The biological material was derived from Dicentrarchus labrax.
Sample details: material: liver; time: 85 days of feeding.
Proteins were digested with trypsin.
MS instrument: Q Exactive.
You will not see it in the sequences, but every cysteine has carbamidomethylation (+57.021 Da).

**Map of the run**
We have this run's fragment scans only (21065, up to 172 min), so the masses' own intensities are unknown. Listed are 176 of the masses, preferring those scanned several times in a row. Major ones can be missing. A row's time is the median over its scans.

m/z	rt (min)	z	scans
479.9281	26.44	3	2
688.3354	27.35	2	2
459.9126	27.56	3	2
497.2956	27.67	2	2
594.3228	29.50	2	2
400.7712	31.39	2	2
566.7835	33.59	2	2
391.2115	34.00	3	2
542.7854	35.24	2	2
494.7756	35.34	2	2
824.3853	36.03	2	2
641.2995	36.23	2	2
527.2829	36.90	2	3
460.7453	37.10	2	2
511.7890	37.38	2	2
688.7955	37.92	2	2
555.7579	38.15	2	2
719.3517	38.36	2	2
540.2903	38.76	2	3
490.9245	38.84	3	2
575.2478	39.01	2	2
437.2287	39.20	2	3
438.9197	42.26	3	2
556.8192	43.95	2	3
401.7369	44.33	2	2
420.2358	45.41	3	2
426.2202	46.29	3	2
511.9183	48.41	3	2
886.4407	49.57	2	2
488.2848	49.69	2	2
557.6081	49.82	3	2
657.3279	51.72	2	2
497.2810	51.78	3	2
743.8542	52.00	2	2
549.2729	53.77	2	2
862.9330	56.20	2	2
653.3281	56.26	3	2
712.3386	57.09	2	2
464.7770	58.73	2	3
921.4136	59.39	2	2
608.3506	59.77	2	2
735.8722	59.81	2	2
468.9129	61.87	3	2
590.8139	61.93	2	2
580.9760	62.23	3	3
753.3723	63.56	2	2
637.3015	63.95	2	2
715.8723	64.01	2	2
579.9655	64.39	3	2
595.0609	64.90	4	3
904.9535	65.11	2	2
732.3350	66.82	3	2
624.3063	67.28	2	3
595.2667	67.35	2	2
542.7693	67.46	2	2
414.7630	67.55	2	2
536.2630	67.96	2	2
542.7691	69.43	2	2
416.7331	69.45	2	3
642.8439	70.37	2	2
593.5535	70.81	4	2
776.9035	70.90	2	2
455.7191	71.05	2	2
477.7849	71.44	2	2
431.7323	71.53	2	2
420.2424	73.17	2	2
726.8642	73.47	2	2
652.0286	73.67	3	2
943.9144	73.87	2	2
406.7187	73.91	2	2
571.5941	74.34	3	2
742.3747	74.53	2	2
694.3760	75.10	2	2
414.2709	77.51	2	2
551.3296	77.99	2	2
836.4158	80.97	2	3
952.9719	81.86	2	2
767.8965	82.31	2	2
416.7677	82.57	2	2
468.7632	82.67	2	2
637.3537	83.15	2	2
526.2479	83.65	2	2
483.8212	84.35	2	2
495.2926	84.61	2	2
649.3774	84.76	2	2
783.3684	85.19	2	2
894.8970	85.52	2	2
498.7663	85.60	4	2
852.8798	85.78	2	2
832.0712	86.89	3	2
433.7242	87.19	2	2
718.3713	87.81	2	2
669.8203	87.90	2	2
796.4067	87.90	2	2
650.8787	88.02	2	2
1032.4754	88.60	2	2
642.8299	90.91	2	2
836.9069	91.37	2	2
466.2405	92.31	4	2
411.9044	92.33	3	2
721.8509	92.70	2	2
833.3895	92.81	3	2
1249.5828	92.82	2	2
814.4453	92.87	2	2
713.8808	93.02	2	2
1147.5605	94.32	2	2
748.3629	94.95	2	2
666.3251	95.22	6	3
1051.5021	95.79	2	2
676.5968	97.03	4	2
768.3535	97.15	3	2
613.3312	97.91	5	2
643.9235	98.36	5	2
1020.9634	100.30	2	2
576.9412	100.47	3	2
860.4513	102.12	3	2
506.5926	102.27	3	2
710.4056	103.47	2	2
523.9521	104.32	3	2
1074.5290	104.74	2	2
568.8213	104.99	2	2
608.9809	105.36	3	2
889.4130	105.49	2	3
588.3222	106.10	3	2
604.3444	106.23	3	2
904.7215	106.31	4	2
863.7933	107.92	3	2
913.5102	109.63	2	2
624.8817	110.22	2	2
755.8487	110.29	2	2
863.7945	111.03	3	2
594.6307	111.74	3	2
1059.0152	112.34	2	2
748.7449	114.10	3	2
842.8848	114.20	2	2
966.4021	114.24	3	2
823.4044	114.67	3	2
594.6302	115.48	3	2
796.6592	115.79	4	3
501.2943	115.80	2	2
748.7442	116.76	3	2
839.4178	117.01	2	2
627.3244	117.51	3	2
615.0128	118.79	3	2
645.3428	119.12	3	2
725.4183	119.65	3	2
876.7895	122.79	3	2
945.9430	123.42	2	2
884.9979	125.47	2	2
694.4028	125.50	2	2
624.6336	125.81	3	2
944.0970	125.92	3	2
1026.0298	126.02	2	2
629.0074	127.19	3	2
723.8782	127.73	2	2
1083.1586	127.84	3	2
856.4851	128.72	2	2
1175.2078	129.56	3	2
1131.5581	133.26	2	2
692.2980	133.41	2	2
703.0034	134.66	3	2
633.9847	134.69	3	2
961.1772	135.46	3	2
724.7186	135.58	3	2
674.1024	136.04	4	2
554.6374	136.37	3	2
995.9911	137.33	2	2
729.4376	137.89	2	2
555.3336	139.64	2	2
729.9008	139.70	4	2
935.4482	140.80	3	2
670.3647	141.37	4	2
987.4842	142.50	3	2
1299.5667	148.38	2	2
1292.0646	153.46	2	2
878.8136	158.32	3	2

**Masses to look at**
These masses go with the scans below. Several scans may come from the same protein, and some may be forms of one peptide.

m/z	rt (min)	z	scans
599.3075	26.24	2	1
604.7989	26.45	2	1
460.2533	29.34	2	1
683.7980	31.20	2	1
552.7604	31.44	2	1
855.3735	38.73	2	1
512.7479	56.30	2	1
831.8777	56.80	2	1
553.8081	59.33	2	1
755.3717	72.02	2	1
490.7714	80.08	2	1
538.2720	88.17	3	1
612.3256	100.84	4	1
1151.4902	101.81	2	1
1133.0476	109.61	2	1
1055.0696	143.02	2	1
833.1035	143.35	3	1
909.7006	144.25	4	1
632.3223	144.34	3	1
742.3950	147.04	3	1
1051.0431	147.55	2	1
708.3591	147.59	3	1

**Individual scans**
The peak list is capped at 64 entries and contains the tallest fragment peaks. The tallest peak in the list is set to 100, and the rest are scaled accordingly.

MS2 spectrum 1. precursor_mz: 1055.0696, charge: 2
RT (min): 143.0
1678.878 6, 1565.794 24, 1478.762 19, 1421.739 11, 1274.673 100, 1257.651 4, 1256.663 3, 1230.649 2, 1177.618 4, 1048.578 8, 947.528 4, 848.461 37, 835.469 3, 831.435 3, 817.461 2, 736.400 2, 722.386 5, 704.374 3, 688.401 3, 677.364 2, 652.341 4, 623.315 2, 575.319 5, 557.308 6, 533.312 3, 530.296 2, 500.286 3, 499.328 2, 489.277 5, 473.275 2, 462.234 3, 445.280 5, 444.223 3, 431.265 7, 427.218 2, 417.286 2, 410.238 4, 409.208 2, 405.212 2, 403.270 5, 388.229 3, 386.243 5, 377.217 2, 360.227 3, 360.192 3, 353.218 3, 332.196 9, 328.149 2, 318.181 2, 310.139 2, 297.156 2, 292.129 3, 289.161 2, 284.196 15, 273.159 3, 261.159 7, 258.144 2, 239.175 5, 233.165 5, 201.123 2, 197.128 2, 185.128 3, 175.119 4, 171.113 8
Peak labels:
ion	m/z
y1 +R	175.119
y2 +N	289.161
y3 +V	388.229
y4 +T	489.277
y5 +Y	652.341
y7 +PV	848.461
y8 +V	947.528
y9 +T	1048.578
y10 +E	1177.618
y11 +P	1274.673
y12 +F	1421.739
y13 +G	1478.762
y14 +S	1565.794
y15 +L	1678.878
b2 +VA	171.113
b3 +L	284.196
b4 +F	431.265
b7 +LSG	688.401
b8 +F	835.469
y7-NH3	831.435
y11-H2O	1256.663
y11-NH3	1257.651
b8-H2O	817.461
a4	403.270
AL internal	185.128
VP internal	197.128
LS internal	201.123
LF-CO internal	233.165
LSG internal	258.144
LF internal	261.159
SGF internal	292.129
PET-H2O internal	310.139
PET internal	328.149
ALF internal	332.196
PVY internal	360.192
FLSG internal	405.212
PETV internal	427.218
ALFL internal	445.280
Possible sequences:
* VALFLSGFPETVPVYTVNR, 0.99

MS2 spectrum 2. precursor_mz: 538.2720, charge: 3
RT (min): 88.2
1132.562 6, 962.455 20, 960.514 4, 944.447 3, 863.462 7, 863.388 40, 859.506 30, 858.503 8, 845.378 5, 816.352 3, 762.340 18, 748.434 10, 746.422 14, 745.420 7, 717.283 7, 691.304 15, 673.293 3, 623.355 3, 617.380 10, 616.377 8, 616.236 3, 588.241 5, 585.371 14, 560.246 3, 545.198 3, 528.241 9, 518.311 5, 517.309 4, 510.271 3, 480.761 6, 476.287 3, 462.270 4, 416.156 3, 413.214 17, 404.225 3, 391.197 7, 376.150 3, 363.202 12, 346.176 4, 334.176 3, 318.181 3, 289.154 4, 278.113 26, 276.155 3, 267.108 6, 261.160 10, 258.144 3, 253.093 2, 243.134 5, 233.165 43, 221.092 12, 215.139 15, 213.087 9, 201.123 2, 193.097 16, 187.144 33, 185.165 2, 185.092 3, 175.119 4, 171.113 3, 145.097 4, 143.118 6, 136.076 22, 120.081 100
Peak labels:
ion	m/z
y2 +EK	276.155
y3 +H	413.214
y4 +D	528.241
y5 +Y	691.304
y6 +A	762.340
y7 +T	863.388
y8 +V	962.455
y10 +GL	1132.562
b2 +FL	261.160
b3 +G	318.181
y2-H2O	258.144
y5-H2O	673.293
y7-H2O	845.378
y8-H2O	944.447
a2	233.165
LG-CO internal	143.118
LG internal	171.113
GY-CO internal	193.097
VT internal	201.123
GY internal	221.092
DH internal	253.093
HE internal	267.108
GYG internal	278.113
LGY internal	334.176
LGYG internal	391.197
YDH internal	416.156
YDHE internal	545.198
immonium F	120.081
immonium Y	136.076
Possible sequences:
* FLGYGLVTAYDHEK, 0.99
Likely co-fragmented peptide: TIIEVLTQR, 2+, precursor 536.82. Ions: y1 175.119, b2 215.139, y3 404.225, y4 517.309, y5 616.377, y6 745.420, y7 858.503

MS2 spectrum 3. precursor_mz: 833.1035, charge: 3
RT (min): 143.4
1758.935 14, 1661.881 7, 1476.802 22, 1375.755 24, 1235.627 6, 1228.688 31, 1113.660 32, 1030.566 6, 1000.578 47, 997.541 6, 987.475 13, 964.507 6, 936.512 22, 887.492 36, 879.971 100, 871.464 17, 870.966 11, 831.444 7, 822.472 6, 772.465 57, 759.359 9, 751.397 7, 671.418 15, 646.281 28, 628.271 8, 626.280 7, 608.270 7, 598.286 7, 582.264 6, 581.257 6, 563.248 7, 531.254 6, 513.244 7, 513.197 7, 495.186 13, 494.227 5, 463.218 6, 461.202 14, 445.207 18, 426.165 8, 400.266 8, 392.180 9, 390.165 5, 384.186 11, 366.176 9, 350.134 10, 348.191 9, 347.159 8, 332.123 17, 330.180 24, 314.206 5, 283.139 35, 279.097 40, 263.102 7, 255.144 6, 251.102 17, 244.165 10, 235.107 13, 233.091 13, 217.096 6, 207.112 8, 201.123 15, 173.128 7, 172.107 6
Peak labels:
ion	m/z
y2 +PK	244.165
y3 +R	400.266
y6 +GTL	671.418
y7 +T	772.465
y8 +D	887.492
y9 +L	1000.578
y10 +I	1113.660
y11 +D	1228.688
y12 +F	1375.755
y13 +T	1476.802
y15 +GQ	1661.881
y15++	831.444
y16 +P	1758.935
y16++	879.971
y17++ +L	936.512
b2 +YD	279.097
b3 +F	426.165
b4 +S	513.197
b5 +L	626.280
y16-H2O++	870.966
y16-NH3++	871.464
b4-H2O	495.186
b5-H2O	608.270
a2	251.102
a5	598.286
SL-CO internal	173.128
SL internal	201.123
FS-CO internal	207.112
FS-H2O internal	217.096
FS internal	235.107
DF internal	263.102
PGQ internal	283.139
SLL internal	314.206
FSL-H2O internal	330.180
DFS-H2O internal	332.123
FSL internal	348.191
DFS internal	350.134
PGQT internal	384.186
DFSL internal	463.218
PGQTF internal	531.254
PGQTFD internal	646.281
Possible sequences:
* YDFSLLPGQTFDILDTGTLRPK, 0.99

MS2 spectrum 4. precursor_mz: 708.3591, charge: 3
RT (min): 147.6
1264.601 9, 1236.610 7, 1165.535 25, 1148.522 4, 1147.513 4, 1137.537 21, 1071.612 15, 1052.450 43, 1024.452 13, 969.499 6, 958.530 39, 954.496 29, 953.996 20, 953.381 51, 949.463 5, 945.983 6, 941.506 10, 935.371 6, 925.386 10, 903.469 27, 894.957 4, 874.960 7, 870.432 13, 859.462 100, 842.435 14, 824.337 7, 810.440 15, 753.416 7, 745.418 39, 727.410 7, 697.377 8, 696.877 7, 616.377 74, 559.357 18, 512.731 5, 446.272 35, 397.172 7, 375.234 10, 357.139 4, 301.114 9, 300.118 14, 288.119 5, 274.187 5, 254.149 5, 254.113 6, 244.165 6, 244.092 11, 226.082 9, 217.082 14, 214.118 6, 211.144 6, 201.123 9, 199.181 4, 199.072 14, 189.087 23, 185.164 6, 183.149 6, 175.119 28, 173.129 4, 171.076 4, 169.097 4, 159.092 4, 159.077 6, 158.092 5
Peak labels:
ion	m/z
y1 +R	175.119
y2 +V	274.187
y3 +T	375.234
y4 +A	446.272
y5 +L	559.357
y6 +G	616.377
y7 +E	745.418
y8 +N	859.462
y9 +V	958.530
y10 +L	1071.612
y13++ +AE(na)V	696.877
y14++ +I	753.416
y15++ +N	810.440
y16++ +E	874.960
y17++ +G	903.469
y18++ +T	953.996
b2 +DT	217.082
b9	953.381
b10 +V	1052.450
b11 +L	1165.535
b12 +V	1264.601
y1-NH3	158.092
y7-H2O	727.410
y8-NH3	842.435
y9-NH3	941.506
y17-NH3++	894.957
b2-H2O	199.072
b3-H2O	300.118
b4-H2O	357.139
b9-H2O	935.371
b11-H2O	1147.513
a2	189.087
a9	925.386
a10	1024.452
a11	1137.537
a12	1236.610
TG internal	159.077
TV-CO internal	173.129
TV internal	201.123
VN internal	214.118
EN-H2O internal	226.082
EN internal	244.092
TGE internal	288.119
GEN internal	301.114
y13++ 13C	697.377
y18++ 13C	954.496
b11-H2O 13C	1148.522
Possible sequences:
* DTTGENIAEVLVNEGLATVR plus a sodium ion in place of a proton (+21.982 Da), site not determined, 0.90

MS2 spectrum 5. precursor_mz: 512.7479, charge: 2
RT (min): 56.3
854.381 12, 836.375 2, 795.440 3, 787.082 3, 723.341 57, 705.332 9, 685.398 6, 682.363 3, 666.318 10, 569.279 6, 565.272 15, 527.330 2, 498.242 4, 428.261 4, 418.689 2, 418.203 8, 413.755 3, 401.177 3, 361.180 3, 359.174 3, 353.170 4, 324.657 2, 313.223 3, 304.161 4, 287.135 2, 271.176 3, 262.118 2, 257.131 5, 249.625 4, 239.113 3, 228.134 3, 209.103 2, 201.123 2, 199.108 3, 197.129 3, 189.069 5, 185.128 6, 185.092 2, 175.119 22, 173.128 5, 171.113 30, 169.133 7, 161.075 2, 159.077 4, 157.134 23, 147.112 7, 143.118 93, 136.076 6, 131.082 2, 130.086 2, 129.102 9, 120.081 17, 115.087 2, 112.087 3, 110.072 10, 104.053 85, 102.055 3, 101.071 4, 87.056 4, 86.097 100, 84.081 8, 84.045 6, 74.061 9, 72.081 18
Peak labels:
ion	m/z
y1 +R	175.119
y2 +E	304.161
y3 +N	418.203
y4 +F	565.272
y5 +T	666.318
y6 +G	723.341
y7 +M	854.381
b2 +GL	171.113
b4 +MG	359.174
y2-NH3	287.135
y3-NH3	401.177
y5-H2O++	324.657
y6-H2O	705.332
y6-H2O++	353.170
y7-H2O	836.375
y7-H2O++	418.689
a2	143.118
GT-CO internal	131.082
GT internal	159.077
MG-CO internal	161.075
MG internal	189.069
FN internal	262.118
immonium T	74.061
immonium E-H2O	84.045
immonium L/I	86.097
immonium N	87.056
immonium E	102.055
immonium M	104.053
immonium R-NH3	112.087
immonium F	120.081
Possible sequences:
* GLMGTFNER, 0.99
Likely co-fragmented peptide: AITGFQTHTTPVLLAHGER, 4+, precursor 513.03. Ions: b2 185.128, y3 361.180, y4 498.242, y5 569.279, y6 682.363

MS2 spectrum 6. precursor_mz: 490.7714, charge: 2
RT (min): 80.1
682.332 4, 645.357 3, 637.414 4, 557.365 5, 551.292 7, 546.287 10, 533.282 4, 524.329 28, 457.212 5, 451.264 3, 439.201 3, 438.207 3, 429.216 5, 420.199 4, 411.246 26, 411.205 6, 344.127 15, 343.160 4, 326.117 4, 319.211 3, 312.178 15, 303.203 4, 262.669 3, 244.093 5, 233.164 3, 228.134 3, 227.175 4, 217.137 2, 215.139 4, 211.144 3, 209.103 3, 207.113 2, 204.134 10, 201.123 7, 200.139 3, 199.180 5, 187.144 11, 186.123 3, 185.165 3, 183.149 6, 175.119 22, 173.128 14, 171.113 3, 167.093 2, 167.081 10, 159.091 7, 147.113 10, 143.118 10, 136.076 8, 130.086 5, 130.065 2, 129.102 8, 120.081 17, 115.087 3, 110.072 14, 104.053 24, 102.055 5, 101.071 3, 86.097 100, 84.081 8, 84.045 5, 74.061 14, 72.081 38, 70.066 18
Peak labels:
ion	m/z
y1 +R	175.119
y2 +H	312.178
y3 +V	411.246
y4 +L	524.329
y4++	262.669
y5 +L	637.414
y5++	319.211
b3 +(pyro)-QMT	344.127
b4 +L	457.212
b3-H2O	326.117
b4-H2O	439.201
a1	84.045
a4	429.216
TL-CO internal	187.144
LL-CO internal	199.180
TL internal	215.139
LL internal	227.175
immonium V	72.081
immonium T	74.061
immonium L/I	86.097
immonium Q	101.071
immonium M	104.053
immonium H	110.072
Possible sequences:
* (pyro)-QMTLLVHR, 0.99

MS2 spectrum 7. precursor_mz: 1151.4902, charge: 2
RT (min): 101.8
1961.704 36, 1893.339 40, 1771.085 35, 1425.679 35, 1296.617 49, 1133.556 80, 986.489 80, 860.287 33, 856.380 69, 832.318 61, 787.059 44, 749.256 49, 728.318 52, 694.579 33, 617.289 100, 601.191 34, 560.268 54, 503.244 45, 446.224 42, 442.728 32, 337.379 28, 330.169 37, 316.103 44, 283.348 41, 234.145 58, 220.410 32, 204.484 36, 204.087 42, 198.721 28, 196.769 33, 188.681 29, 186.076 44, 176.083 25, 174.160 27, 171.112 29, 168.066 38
Peak labels:
ion	m/z
y2 +SK	234.145
y4 +PD	446.224
y5 +G	503.244
y6 +G	560.268
y7 +G	617.289
y10 +IQQ	986.489
y11 +F	1133.556
y12 +Y	1296.617
b6	749.256
y8-NH3	728.318
y9-NH3	856.380
b5-NH3	601.191
b7-H2O	860.287
Possible sequences:
* IDCDNMEQYFIQQGGGPDSK, 0.90

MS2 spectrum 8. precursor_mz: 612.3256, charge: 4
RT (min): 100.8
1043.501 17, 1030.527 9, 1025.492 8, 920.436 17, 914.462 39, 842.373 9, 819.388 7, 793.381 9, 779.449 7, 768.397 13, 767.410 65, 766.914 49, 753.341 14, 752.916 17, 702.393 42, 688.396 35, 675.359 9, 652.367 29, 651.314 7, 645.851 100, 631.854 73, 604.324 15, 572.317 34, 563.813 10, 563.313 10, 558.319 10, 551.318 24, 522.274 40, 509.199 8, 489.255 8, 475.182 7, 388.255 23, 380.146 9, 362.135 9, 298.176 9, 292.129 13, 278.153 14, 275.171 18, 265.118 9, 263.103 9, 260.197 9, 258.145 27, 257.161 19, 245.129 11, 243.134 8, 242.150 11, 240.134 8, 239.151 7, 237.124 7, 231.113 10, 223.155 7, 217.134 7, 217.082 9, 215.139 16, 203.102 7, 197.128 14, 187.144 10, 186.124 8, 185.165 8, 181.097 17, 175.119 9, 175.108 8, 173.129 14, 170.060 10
Peak labels:
ion	m/z
y2 +QK	275.171
y3 +I	388.255
y4 +Y	551.318
y5 +T	652.367
y7 +FD	914.462
y8 +E	1043.501
b10++	572.317
b11++ +F	645.851
b12++ +I	702.393
b13++ +E	766.914
y2-H2O	257.161
y2-NH3	258.145
y8-H2O	1025.492
b2-NH3	239.151
b7-NH3	779.449
b10-H2O++	563.313
VP internal	197.128
IE-CO internal	215.139
DT internal	217.082
TY-CO internal	237.124
IQ internal	242.150
IE internal	243.134
FD internal	263.103
TY internal	265.118
VPT internal	298.176
DTY-H2O internal	362.135
DTY internal	380.146
b10-H2O++ 13C	563.813
b13++ 13C	767.410
Possible sequences:
* RVPTVSRPYSFIEFDTYIQK, 0.90

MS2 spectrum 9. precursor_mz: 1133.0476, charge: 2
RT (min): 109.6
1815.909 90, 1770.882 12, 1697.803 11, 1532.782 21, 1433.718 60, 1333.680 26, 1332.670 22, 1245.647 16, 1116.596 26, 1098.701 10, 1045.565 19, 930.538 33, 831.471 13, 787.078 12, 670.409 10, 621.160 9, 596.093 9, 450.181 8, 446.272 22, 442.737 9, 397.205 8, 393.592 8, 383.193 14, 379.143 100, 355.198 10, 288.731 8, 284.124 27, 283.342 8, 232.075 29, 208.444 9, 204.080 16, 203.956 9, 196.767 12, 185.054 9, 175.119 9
Peak labels:
ion	m/z
y1 +R	175.119
y4 +SLA	446.272
y8	831.471
y9 +V	930.538
y10 +D	1045.565
y11 +A	1116.596
y12 +E	1245.647
y13 +S	1332.670
y14 +T	1433.718
y15 +V	1532.782
y18 +PAD	1815.909
b2 +CA	232.075
b3 +F	379.143
b4 +A	450.181
a2	204.080
PAD internal	284.124
PADV internal	383.193
y13 13C	1333.680
Possible sequences:
* CAFAPADVTSEADVQSAVSLAR, 0.99

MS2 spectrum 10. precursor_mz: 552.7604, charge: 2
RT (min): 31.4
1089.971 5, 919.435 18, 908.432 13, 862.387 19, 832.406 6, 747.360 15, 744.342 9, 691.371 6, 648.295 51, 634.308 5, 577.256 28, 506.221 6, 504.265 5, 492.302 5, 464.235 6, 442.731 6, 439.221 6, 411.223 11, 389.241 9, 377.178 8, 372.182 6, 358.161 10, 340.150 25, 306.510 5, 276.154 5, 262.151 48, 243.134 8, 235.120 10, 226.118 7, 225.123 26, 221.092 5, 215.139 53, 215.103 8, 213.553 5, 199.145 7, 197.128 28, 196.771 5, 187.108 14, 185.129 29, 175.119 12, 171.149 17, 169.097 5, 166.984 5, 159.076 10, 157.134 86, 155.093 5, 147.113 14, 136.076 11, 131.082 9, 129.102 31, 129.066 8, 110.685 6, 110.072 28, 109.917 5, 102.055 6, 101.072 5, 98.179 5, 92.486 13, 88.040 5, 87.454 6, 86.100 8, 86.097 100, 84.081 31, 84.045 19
Peak labels:
ion	m/z
y1 +R	175.119
y2 +S	262.151
y3 +D	377.178
y4 +E	506.221
y5 +A	577.256
y6 +A	648.295
y7 +V	747.360
y8 +D	862.387
b2 +EI	243.134
b3 +D	358.161
b2-H2O	225.123
b3-H2O	340.150
b4-H2O	439.221
a1	102.055
a2	215.139
DV-CO internal	187.108
DV internal	215.103
immonium E-H2O	84.045
immonium L/I	86.097
immonium D	88.040
Possible sequences:
* EIDVAAEDSR, 0.99
Likely co-fragmented peptide: ALSAQEDLEK, 2+, precursor 552.28. Ions: y1 147.113, b2 185.129, y2 276.154, y3 389.241, y4 504.265, y7 832.406, y8 919.435

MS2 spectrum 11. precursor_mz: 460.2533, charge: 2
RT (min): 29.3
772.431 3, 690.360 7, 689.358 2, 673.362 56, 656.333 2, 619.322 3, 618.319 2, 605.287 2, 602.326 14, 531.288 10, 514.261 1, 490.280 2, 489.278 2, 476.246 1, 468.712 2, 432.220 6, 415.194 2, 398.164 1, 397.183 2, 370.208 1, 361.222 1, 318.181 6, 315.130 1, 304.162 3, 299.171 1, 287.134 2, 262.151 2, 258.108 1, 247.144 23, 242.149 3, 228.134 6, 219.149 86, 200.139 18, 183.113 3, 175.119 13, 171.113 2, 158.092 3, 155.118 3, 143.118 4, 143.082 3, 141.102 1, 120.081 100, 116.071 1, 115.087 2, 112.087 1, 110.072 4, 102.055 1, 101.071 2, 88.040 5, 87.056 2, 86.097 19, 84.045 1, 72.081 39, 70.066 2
Peak labels:
ion	m/z
y1 +R	175.119
y2 +E	304.162
y3 +Q	432.220
y4 +V	531.288
y5 +A	602.326
y6 +A	673.362
y7 +V	772.431
b2 +FV	247.144
b3 +A	318.181
y1-NH3	158.092
y2-NH3	287.134
y3-NH3	415.194
y4-NH3	514.261
y6-NH3	656.333
a2	219.149
AA-CO internal	115.087
AA internal	143.082
VA-CO internal	143.118
VA internal	171.113
VAA internal	242.149
QE internal	258.108
AAVQ internal	370.208
immonium V	72.081
immonium E-H2O	84.045
immonium Q	101.071
immonium E	102.055
immonium R-NH3	112.087
immonium F	120.081
Possible sequences:
* FVAAVQER, 0.99
Likely co-fragmented peptide: NLAENISR, 2+, precursor 458.75. Ions: b2 228.134, y2 262.151, b3 299.171, y4 489.278, y5 618.319, y6 689.358

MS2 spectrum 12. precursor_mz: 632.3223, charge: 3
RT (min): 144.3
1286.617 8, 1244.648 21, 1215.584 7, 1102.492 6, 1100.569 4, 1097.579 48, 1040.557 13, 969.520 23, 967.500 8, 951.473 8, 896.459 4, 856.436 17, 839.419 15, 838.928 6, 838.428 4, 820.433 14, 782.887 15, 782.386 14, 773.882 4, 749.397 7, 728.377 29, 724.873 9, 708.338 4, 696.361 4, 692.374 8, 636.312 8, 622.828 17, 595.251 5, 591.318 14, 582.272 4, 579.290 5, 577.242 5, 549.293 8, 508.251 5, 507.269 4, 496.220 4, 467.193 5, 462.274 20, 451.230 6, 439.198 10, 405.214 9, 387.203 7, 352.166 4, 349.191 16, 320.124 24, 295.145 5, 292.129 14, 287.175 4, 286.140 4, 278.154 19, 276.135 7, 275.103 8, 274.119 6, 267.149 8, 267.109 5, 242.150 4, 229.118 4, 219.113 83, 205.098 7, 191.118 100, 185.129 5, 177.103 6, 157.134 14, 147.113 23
Peak labels:
ion	m/z
y1 +K	147.113
y2 +M	278.154
y3 +A	349.191
y4 +L	462.274
y5 +E	591.318
y6 +H	728.377
y7 +Q	856.436
y8 +L	969.520
y9 +A	1040.557
y10 +G	1097.579
y10++	549.293
y11 +F	1244.648
y11++	622.828
y12++ +F	696.361
y13++ +G	724.873
y14++ +N(deam)	782.386
y15++ +L	838.928
b2 +FA	219.113
b14++	773.882
y7-H2O	838.428
b13-H2O++	708.338
a2	191.118
AL-CO internal	157.134
GF-CO internal	177.103
AL internal	185.129
GF internal	205.098
LN(deam) internal	229.118
LQ internal	242.150
HE internal	267.109
FF-CO internal	267.149
FGA internal	276.135
LN(deam)G internal	286.140
FF internal	295.145
N(deam)GF internal	320.124
GFF internal	352.166
HELA internal	451.230
N(deam)GFF internal	467.193
LQHE internal	508.251
y14++ 13C	782.887
Possible sequences:
* FALN(deam)GFFGALQHELAMK, 0.99

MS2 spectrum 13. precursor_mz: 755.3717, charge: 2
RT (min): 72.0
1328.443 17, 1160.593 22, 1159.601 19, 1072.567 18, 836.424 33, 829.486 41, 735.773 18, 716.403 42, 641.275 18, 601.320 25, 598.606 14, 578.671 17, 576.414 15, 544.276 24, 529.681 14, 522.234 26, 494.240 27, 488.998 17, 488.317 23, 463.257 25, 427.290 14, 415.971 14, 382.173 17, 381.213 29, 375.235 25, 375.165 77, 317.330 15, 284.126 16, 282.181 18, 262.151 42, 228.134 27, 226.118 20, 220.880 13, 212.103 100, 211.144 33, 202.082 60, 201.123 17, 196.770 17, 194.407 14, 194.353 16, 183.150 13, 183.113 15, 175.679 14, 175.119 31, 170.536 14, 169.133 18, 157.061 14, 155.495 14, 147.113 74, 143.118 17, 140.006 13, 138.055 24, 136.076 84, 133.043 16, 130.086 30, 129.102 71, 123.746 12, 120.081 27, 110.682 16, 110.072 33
Peak labels: nothing assigned
Possible sequences: unassigned

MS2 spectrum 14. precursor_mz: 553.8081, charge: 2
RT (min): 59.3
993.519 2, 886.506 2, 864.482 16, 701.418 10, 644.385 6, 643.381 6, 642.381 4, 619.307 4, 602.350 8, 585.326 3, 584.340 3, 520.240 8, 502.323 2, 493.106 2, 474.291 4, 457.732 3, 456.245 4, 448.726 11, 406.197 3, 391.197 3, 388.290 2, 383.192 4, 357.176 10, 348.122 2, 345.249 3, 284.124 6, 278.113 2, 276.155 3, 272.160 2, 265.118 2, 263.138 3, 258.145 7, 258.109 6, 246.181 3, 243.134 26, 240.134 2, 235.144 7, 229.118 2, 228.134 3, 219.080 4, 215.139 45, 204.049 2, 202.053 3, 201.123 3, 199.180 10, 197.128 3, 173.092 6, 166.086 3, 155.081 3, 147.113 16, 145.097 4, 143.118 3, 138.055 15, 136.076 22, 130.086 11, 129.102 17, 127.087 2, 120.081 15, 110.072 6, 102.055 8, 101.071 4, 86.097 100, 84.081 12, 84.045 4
Peak labels:
ion	m/z
y1 +K	147.113
y2 +V	246.181
y3 +V	345.249
y4 +E	474.291
y5 +Q	602.350
y6 +V	701.418
y7 +Y	864.482
y8 +E	993.519
b2 +LE	243.134
b3 +Y	406.197
y1-H2O	129.102
y1-NH3	130.086
y5-H2O	584.340
y5-NH3	585.326
a2	215.139
EV-CO internal	201.123
VQ internal	228.134
EV internal	229.118
YV-CO internal	235.144
QE internal	258.109
YV internal	263.138
VQE internal	357.176
YVQ internal	391.197
VQEV internal	456.245
EYVQ internal	520.240
immonium E-H2O	84.045
immonium K-NH3	84.081
immonium L/I	86.097
immonium Q	101.071
immonium E	102.055
immonium Y	136.076
Possible sequences:
* LEYVQEVVK, 0.99

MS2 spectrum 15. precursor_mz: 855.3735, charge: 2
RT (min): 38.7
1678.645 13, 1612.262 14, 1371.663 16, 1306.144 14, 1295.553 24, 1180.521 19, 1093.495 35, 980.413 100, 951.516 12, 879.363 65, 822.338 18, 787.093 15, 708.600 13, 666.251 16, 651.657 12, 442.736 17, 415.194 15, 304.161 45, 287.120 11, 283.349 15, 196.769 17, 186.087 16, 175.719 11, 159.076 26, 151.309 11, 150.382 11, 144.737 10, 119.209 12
Peak labels:
ion	m/z
y2 +ER	304.161
y5 +SCD	666.251
y7 +GV	822.338
y8 +G	879.363
y9 +T	980.413
y10 +I	1093.495
y11 +S	1180.521
y12 +D	1295.553
b2 +SA	159.076
b5 +ANA	415.194
AN internal	186.087
Possible sequences:
* SAANADSITGGVSCDER, 0.99

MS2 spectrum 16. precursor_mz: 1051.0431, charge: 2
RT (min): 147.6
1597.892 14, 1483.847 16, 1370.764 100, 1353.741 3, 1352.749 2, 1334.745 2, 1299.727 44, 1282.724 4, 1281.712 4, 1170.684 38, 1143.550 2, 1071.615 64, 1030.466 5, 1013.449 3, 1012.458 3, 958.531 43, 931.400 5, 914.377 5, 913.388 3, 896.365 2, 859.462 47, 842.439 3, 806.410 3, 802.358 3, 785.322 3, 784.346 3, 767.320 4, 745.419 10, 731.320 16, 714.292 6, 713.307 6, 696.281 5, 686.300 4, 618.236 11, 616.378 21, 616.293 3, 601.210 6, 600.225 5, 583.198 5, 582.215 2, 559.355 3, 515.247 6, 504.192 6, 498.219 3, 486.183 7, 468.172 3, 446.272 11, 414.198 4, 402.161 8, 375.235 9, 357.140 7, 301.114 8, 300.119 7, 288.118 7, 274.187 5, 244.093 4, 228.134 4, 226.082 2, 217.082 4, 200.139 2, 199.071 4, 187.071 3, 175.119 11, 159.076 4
Against scan 4, the neutral mass is about 21.98 Da lighter. Shared peaks include scan 4's y3, y4, y5, y6, y7, y8, y9 and y10. Moved by the same mass: that scan's b9 to 931.400, b10 to 1030.466, b11 to 1143.550.
Peak labels:
ion	m/z
y1 +R	175.119
y2 +V	274.187
y3 +T	375.235
y4 +A	446.272
y5 +L	559.355
y6 +G	616.378
y7 +E	745.419
y8 +N	859.462
y9 +V	958.531
y10 +L	1071.615
y11 +V	1170.684
y12 +E	1299.727
y13 +A	1370.764
y14 +I	1483.847
y15 +N	1597.892
b2 +DT	217.082
b5 +TGE	504.192
b6 +N	618.236
b7 +I	731.320
b8 +A	802.358
b9 +E	931.400
b10 +V	1030.466
b11 +L	1143.550
y8-NH3	842.439
y12-H2O	1281.712
y13-H2O	1352.749
y13-NH3	1353.741
b2-H2O	199.071
b3-H2O	300.119
b4-H2O	357.140
b5-H2O	486.183
b6-H2O	600.225
b6-NH3	601.210
b7-H2O	713.307
b7-NH3	714.292
b8-H2O	784.346
b9-H2O	913.388
b9-NH3	914.377
b10-H2O	1012.458
b10-NH3	1013.449
TG internal	159.076
GE internal	187.071
NI-CO internal	200.139
EN-H2O internal	226.082
NI internal	228.134
EN internal	244.093
TGE internal	288.118
GEN internal	301.114
TGEN internal	402.161
GENI internal	414.198
y12-H2O 13C	1282.724
Possible sequences:
* DTTGENIAEVLVNEGLATVR, 0.99

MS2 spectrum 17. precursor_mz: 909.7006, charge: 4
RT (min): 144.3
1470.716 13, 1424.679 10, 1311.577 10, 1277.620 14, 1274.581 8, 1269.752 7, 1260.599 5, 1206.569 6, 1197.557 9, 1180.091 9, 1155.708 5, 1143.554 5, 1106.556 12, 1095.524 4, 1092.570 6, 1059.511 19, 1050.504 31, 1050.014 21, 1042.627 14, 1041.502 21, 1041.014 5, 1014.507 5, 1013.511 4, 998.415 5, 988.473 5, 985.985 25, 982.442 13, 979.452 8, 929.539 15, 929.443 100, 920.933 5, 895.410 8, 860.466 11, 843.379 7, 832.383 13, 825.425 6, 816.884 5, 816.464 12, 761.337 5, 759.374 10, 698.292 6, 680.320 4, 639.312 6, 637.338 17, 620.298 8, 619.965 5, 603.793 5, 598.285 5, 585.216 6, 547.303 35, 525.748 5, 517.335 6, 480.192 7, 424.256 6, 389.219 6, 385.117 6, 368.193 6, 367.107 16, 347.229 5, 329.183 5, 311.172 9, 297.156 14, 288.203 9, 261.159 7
Peak labels:
ion	m/z
y4	547.303
y7 +VVD	860.466
y11++	637.338
y13++ +ED	759.374
y14++ +D	816.884
y16++ +PQ	929.443
y16+++	619.965
y17++ +I	985.985
y18++ +Q	1050.014
y19++ +I	1106.556
y20++ +F	1180.091
y25++	1470.716
b9	988.473
b10 +A	1059.511
b12 +FA	1277.620
b13 +F	1424.679
y16-NH3++	920.933
y18-H2O++	1041.014
b10-H2O	1041.502
b12-NH3	1260.599
FI internal	261.159
PAQ internal	297.156
PAQA internal	368.193
FIQ internal	389.219
PQDED internal	585.216
PAQATE internal	598.285
y16+++ 13C	620.298
Possible sequences:
* NLPAQATEYAFAFIQIPQDEDARADVVDCIVR, 0.99

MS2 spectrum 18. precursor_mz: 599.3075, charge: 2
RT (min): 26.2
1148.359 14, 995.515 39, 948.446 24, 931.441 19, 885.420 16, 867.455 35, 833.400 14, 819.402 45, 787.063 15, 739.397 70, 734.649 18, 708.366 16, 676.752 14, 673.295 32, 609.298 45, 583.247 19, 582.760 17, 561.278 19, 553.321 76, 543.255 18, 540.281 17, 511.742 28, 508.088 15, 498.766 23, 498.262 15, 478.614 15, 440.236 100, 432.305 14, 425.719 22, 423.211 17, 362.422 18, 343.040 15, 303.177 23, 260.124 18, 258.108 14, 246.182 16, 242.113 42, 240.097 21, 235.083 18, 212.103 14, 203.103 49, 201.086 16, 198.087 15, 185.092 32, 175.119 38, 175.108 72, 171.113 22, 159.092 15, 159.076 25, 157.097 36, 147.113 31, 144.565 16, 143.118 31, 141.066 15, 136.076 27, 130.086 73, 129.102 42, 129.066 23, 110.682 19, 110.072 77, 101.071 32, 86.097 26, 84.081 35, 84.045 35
Peak labels:
ion	m/z
y1 +R	175.119
y2 +Q	303.177
y3 +H	440.236
y4 +I	553.321
y5 +W	739.397
y6 +Q	867.455
y8 +GA	995.515
y8++	498.262
b2 +TT	203.103
b3 +G	260.124
y3-NH3	423.211
y6-NH3++	425.719
b2-H2O	185.092
b3-H2O	242.113
a2	175.108
GA internal	129.066
TG-H2O internal	141.066
TG internal	159.076
immonium Q-NH3	84.045
immonium L/I	86.097
immonium Q	101.071
immonium H	110.072
immonium W	159.092
Possible sequences:
* TTGAQWIHQR, 0.99

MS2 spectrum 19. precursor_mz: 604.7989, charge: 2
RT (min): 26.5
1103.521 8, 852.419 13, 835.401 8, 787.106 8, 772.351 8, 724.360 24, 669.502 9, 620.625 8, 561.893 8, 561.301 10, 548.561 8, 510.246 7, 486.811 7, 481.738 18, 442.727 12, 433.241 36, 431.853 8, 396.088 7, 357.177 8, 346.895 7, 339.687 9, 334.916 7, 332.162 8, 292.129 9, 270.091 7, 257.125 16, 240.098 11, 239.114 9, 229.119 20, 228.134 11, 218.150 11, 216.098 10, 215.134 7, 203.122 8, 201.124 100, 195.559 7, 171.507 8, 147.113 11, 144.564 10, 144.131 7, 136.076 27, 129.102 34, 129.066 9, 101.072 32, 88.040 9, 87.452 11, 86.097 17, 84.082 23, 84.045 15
Peak labels:
ion	m/z
y1 +K	147.113
y2 +A	218.150
y4 +SQ	433.241
y5 +Q	561.301
y6 +Y	724.360
y7 +Q	852.419
b2 +DI	229.119
b3 +Q	357.177
y1-H2O	129.102
y7-NH3	835.401
y8-H2O++	481.738
a1	88.040
a2	201.124
QS internal	216.098
QQ internal	257.125
QY internal	292.129
immonium Q-NH3	84.045
immonium K-NH3	84.082
immonium L/I	86.097
immonium Q	101.072
immonium Y	136.076
Possible sequences:
* DIQQYQSQAK, 0.99

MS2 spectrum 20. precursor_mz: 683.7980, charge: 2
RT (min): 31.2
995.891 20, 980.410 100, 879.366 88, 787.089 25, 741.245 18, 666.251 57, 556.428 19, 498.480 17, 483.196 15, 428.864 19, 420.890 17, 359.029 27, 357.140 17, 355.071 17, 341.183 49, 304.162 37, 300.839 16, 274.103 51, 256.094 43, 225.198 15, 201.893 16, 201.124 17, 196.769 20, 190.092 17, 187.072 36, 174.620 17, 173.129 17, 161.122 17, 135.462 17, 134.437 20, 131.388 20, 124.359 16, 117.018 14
Against scan 15, this peptide measures about 343.15 Da lighter. The peaks in common include that scan's y2, y5, y8 and y9.
Peak labels:
ion	m/z
y2 +ER	304.162
y5 +SCD	666.251
y8 +GGV	879.366
y9 +T	980.410
b2 +AD	187.072
b3 +S	274.103
b3-H2O	256.094
SI-CO internal	173.129
SI internal	201.124
Possible sequences:
* ADSITGGVSCDER, 0.99

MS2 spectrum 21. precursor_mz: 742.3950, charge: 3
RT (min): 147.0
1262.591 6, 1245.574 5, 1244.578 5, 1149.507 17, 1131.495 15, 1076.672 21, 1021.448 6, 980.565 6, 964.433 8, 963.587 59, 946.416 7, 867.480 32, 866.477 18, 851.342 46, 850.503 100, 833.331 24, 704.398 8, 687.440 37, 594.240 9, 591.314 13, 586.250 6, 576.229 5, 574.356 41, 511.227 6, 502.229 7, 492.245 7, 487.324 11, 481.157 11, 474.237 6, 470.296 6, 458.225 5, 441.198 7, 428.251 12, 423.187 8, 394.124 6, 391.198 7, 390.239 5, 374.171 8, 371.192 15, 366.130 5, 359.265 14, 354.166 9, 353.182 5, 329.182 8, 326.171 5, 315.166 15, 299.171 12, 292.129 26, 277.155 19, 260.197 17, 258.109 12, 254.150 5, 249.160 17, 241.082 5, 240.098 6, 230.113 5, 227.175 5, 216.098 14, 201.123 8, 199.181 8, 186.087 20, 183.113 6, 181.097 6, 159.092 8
Peak labels:
ion	m/z
y2 +LK	260.197
y3 +V	359.265
y4 +Q	487.324
y5 +S	574.356
y6 +L	687.440
y7 +Y	850.503
y8 +I	963.587
y9 +L	1076.672
b2 +QE	258.109
b3 +I	371.192
b4 +S	458.225
b7 +YDD	851.342
b8 +L	964.433
b9 +G	1021.448
b10 +Q	1149.507
b11 +L	1262.591
y4-NH3	470.296
b2-H2O	240.098
b2-NH3	241.082
b3-H2O	353.182
b3-NH3	354.166
b4-NH3	441.198
b7-H2O	833.331
b8-H2O	946.416
b10-H2O	1131.495
b11-H2O	1244.578
b11-NH3	1245.574
a2	230.113
IS-H2O internal	183.113
GQ internal	186.087
LI-CO internal	199.181
IS internal	201.123
SQ internal	216.098
LI internal	227.175
IY-CO internal	249.160
IY internal	277.155
LGQ internal	299.171
SQV internal	315.166
LSQ internal	329.182
SYD internal	366.130
LIY internal	390.239
YDD internal	394.124
LSQV internal	428.251
SYDD internal	481.157
YLSQ internal	492.245
Possible sequences:
* QEISYDDLGQLIYLSQVLK, 0.99

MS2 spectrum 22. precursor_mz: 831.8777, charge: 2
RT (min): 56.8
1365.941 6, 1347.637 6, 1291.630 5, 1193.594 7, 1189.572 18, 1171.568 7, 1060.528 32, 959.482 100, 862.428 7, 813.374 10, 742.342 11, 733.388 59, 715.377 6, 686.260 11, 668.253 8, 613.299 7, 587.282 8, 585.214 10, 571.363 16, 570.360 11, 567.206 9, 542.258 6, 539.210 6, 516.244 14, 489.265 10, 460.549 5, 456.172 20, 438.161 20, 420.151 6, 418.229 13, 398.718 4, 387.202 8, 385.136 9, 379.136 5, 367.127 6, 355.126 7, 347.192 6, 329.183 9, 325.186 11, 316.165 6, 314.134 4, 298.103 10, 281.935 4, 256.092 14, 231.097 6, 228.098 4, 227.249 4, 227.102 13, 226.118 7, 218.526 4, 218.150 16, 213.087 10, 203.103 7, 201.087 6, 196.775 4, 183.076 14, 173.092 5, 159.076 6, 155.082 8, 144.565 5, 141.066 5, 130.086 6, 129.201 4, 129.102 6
Peak labels:
ion	m/z
y2 +AK	218.150
y3 +E	347.192
y4 +A	418.229
y5 +A	489.265
y7 +PF	733.388
y8 +E	862.428
y9 +P	959.482
y10 +T	1060.528
y11 +E	1189.572
y13 +GT	1347.637
b2 +EA	201.087
y1-H2O	129.102
y1-NH3	130.086
y3-H2O	329.183
y7-H2O	715.377
y11-H2O	1171.568
b2-H2O	183.076
b3-H2O	298.103
b4-H2O	355.126
b5-H2O	456.172
b6-H2O	585.214
b7-H2O	686.260
a2	173.092
GT-H2O internal	141.066
GT internal	159.076
TE-CO internal	203.103
TE-H2O internal	213.087
PE internal	227.102
TE internal	231.097
PFA internal	316.165
PFAA internal	387.202
PFAAE internal	516.244
PEPFA internal	542.258
PFAAEA internal	587.282
PEPFAA internal	613.299
Possible sequences:
* EADGTETPEPFAAEAK, 0.99

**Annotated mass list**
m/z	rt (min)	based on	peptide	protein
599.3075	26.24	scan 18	TTGAQWIHQR	Cholesterol 24-hydroxylase (A0A8C4HU88)
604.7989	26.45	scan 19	DIQQYQSQAK	sec22bb
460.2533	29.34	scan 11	FVAAVQER	Glutathione S-transferase kappa (A0A8C4DIA0)
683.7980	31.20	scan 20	ADSITGGVSCDER	Si:ch211-11k18.4 (A0A8C4ILF0)
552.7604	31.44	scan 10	EIDVAAEDSR	Inter-alpha-trypsin inhibitor heavy chain 3b, tandem duplicate 1 (A0A8P4KPX1)
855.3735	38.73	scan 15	SAANADSITGGVSCDER	Si:ch211-11k18.4 (A0A8C4ILF0)
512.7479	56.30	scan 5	GLMGTFNER	Cholesterol 24-hydroxylase (A0A8C4HU88)
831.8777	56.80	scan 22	EADGTETPEPFAAEAK	snd1
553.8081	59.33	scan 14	LEYVQEVVK	Si:ch211-11k18.4 (A0A8C4ILF0)
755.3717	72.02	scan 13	unknown	-
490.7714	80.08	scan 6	(pyro)-QMTLLVHR	RTCB
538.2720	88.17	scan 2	FLGYGLVTAYDHEK	Cholesterol 24-hydroxylase (A0A8C4HU88)
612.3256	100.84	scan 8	RVPTVSRPYSFIEFDTYIQK	sec22bb
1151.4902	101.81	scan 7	IDCDNMEQYFIQQGGGPDSK	ddx1
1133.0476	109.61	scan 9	CAFAPADVTSEADVQSAVSLAR	3-hydroxyacyl-CoA dehydrogenase type-2 (A0A8P4GI44)
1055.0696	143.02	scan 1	VALFLSGFPETVPVYTVNR	3-ketoacyl-CoA thiolase B, peroxisomal (A0A8P4GCH1)
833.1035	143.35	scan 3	YDFSLLPGQTFDILDTGTLRPK	Cholesterol 24-hydroxylase (A0A8C4HU88)
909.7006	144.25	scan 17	NLPAQATEYAFAFIQIPQDEDARADVVDCIVR	snd1
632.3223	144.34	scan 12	FALN(deam)GFFGALQHELAMK	hsd11b1la
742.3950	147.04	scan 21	QEISYDDLGQLIYLSQVLK	Cholesterol 24-hydroxylase (A0A8C4HU88)
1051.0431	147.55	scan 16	DTTGENIAEVLVNEGLATVR	snd1
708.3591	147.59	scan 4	DTTGENIAEVLVNEGLATVR + a sodium ion in place of a proton (+21.982 Da) (site open)	snd1

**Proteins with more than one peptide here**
- Scans 2, 3, 5, 18 and 21: 5 peptides of Cholesterol 24-hydroxylase (LOC127367917, A0A8C4HU88). These scans cover residues 129-142, 161-169, 261-270, 355-373 and 473-494 of its 507 residues.
- Scans 4, 16, 17 and 22: 3 peptides of Staphylococcal nuclease domain-containing protein (snd1, A0A8P4FZI6). These scans cover residues 116-135, 234-249 and 789-820 of its 911 residues.
- Scans 8 and 19: 2 peptides of SEC22 homolog B, vesicle trafficking protein b (sec22bb, A0A8P4GKE9). These scans cover residues 29-38 and 102-121 of its 215 residues.
- Scans 14, 15 and 20: 3 peptides of Si:ch211-11k18.4 (A0A8C4ILF0). These scans cover residues 9-25 and 417-425 of its 447 residues.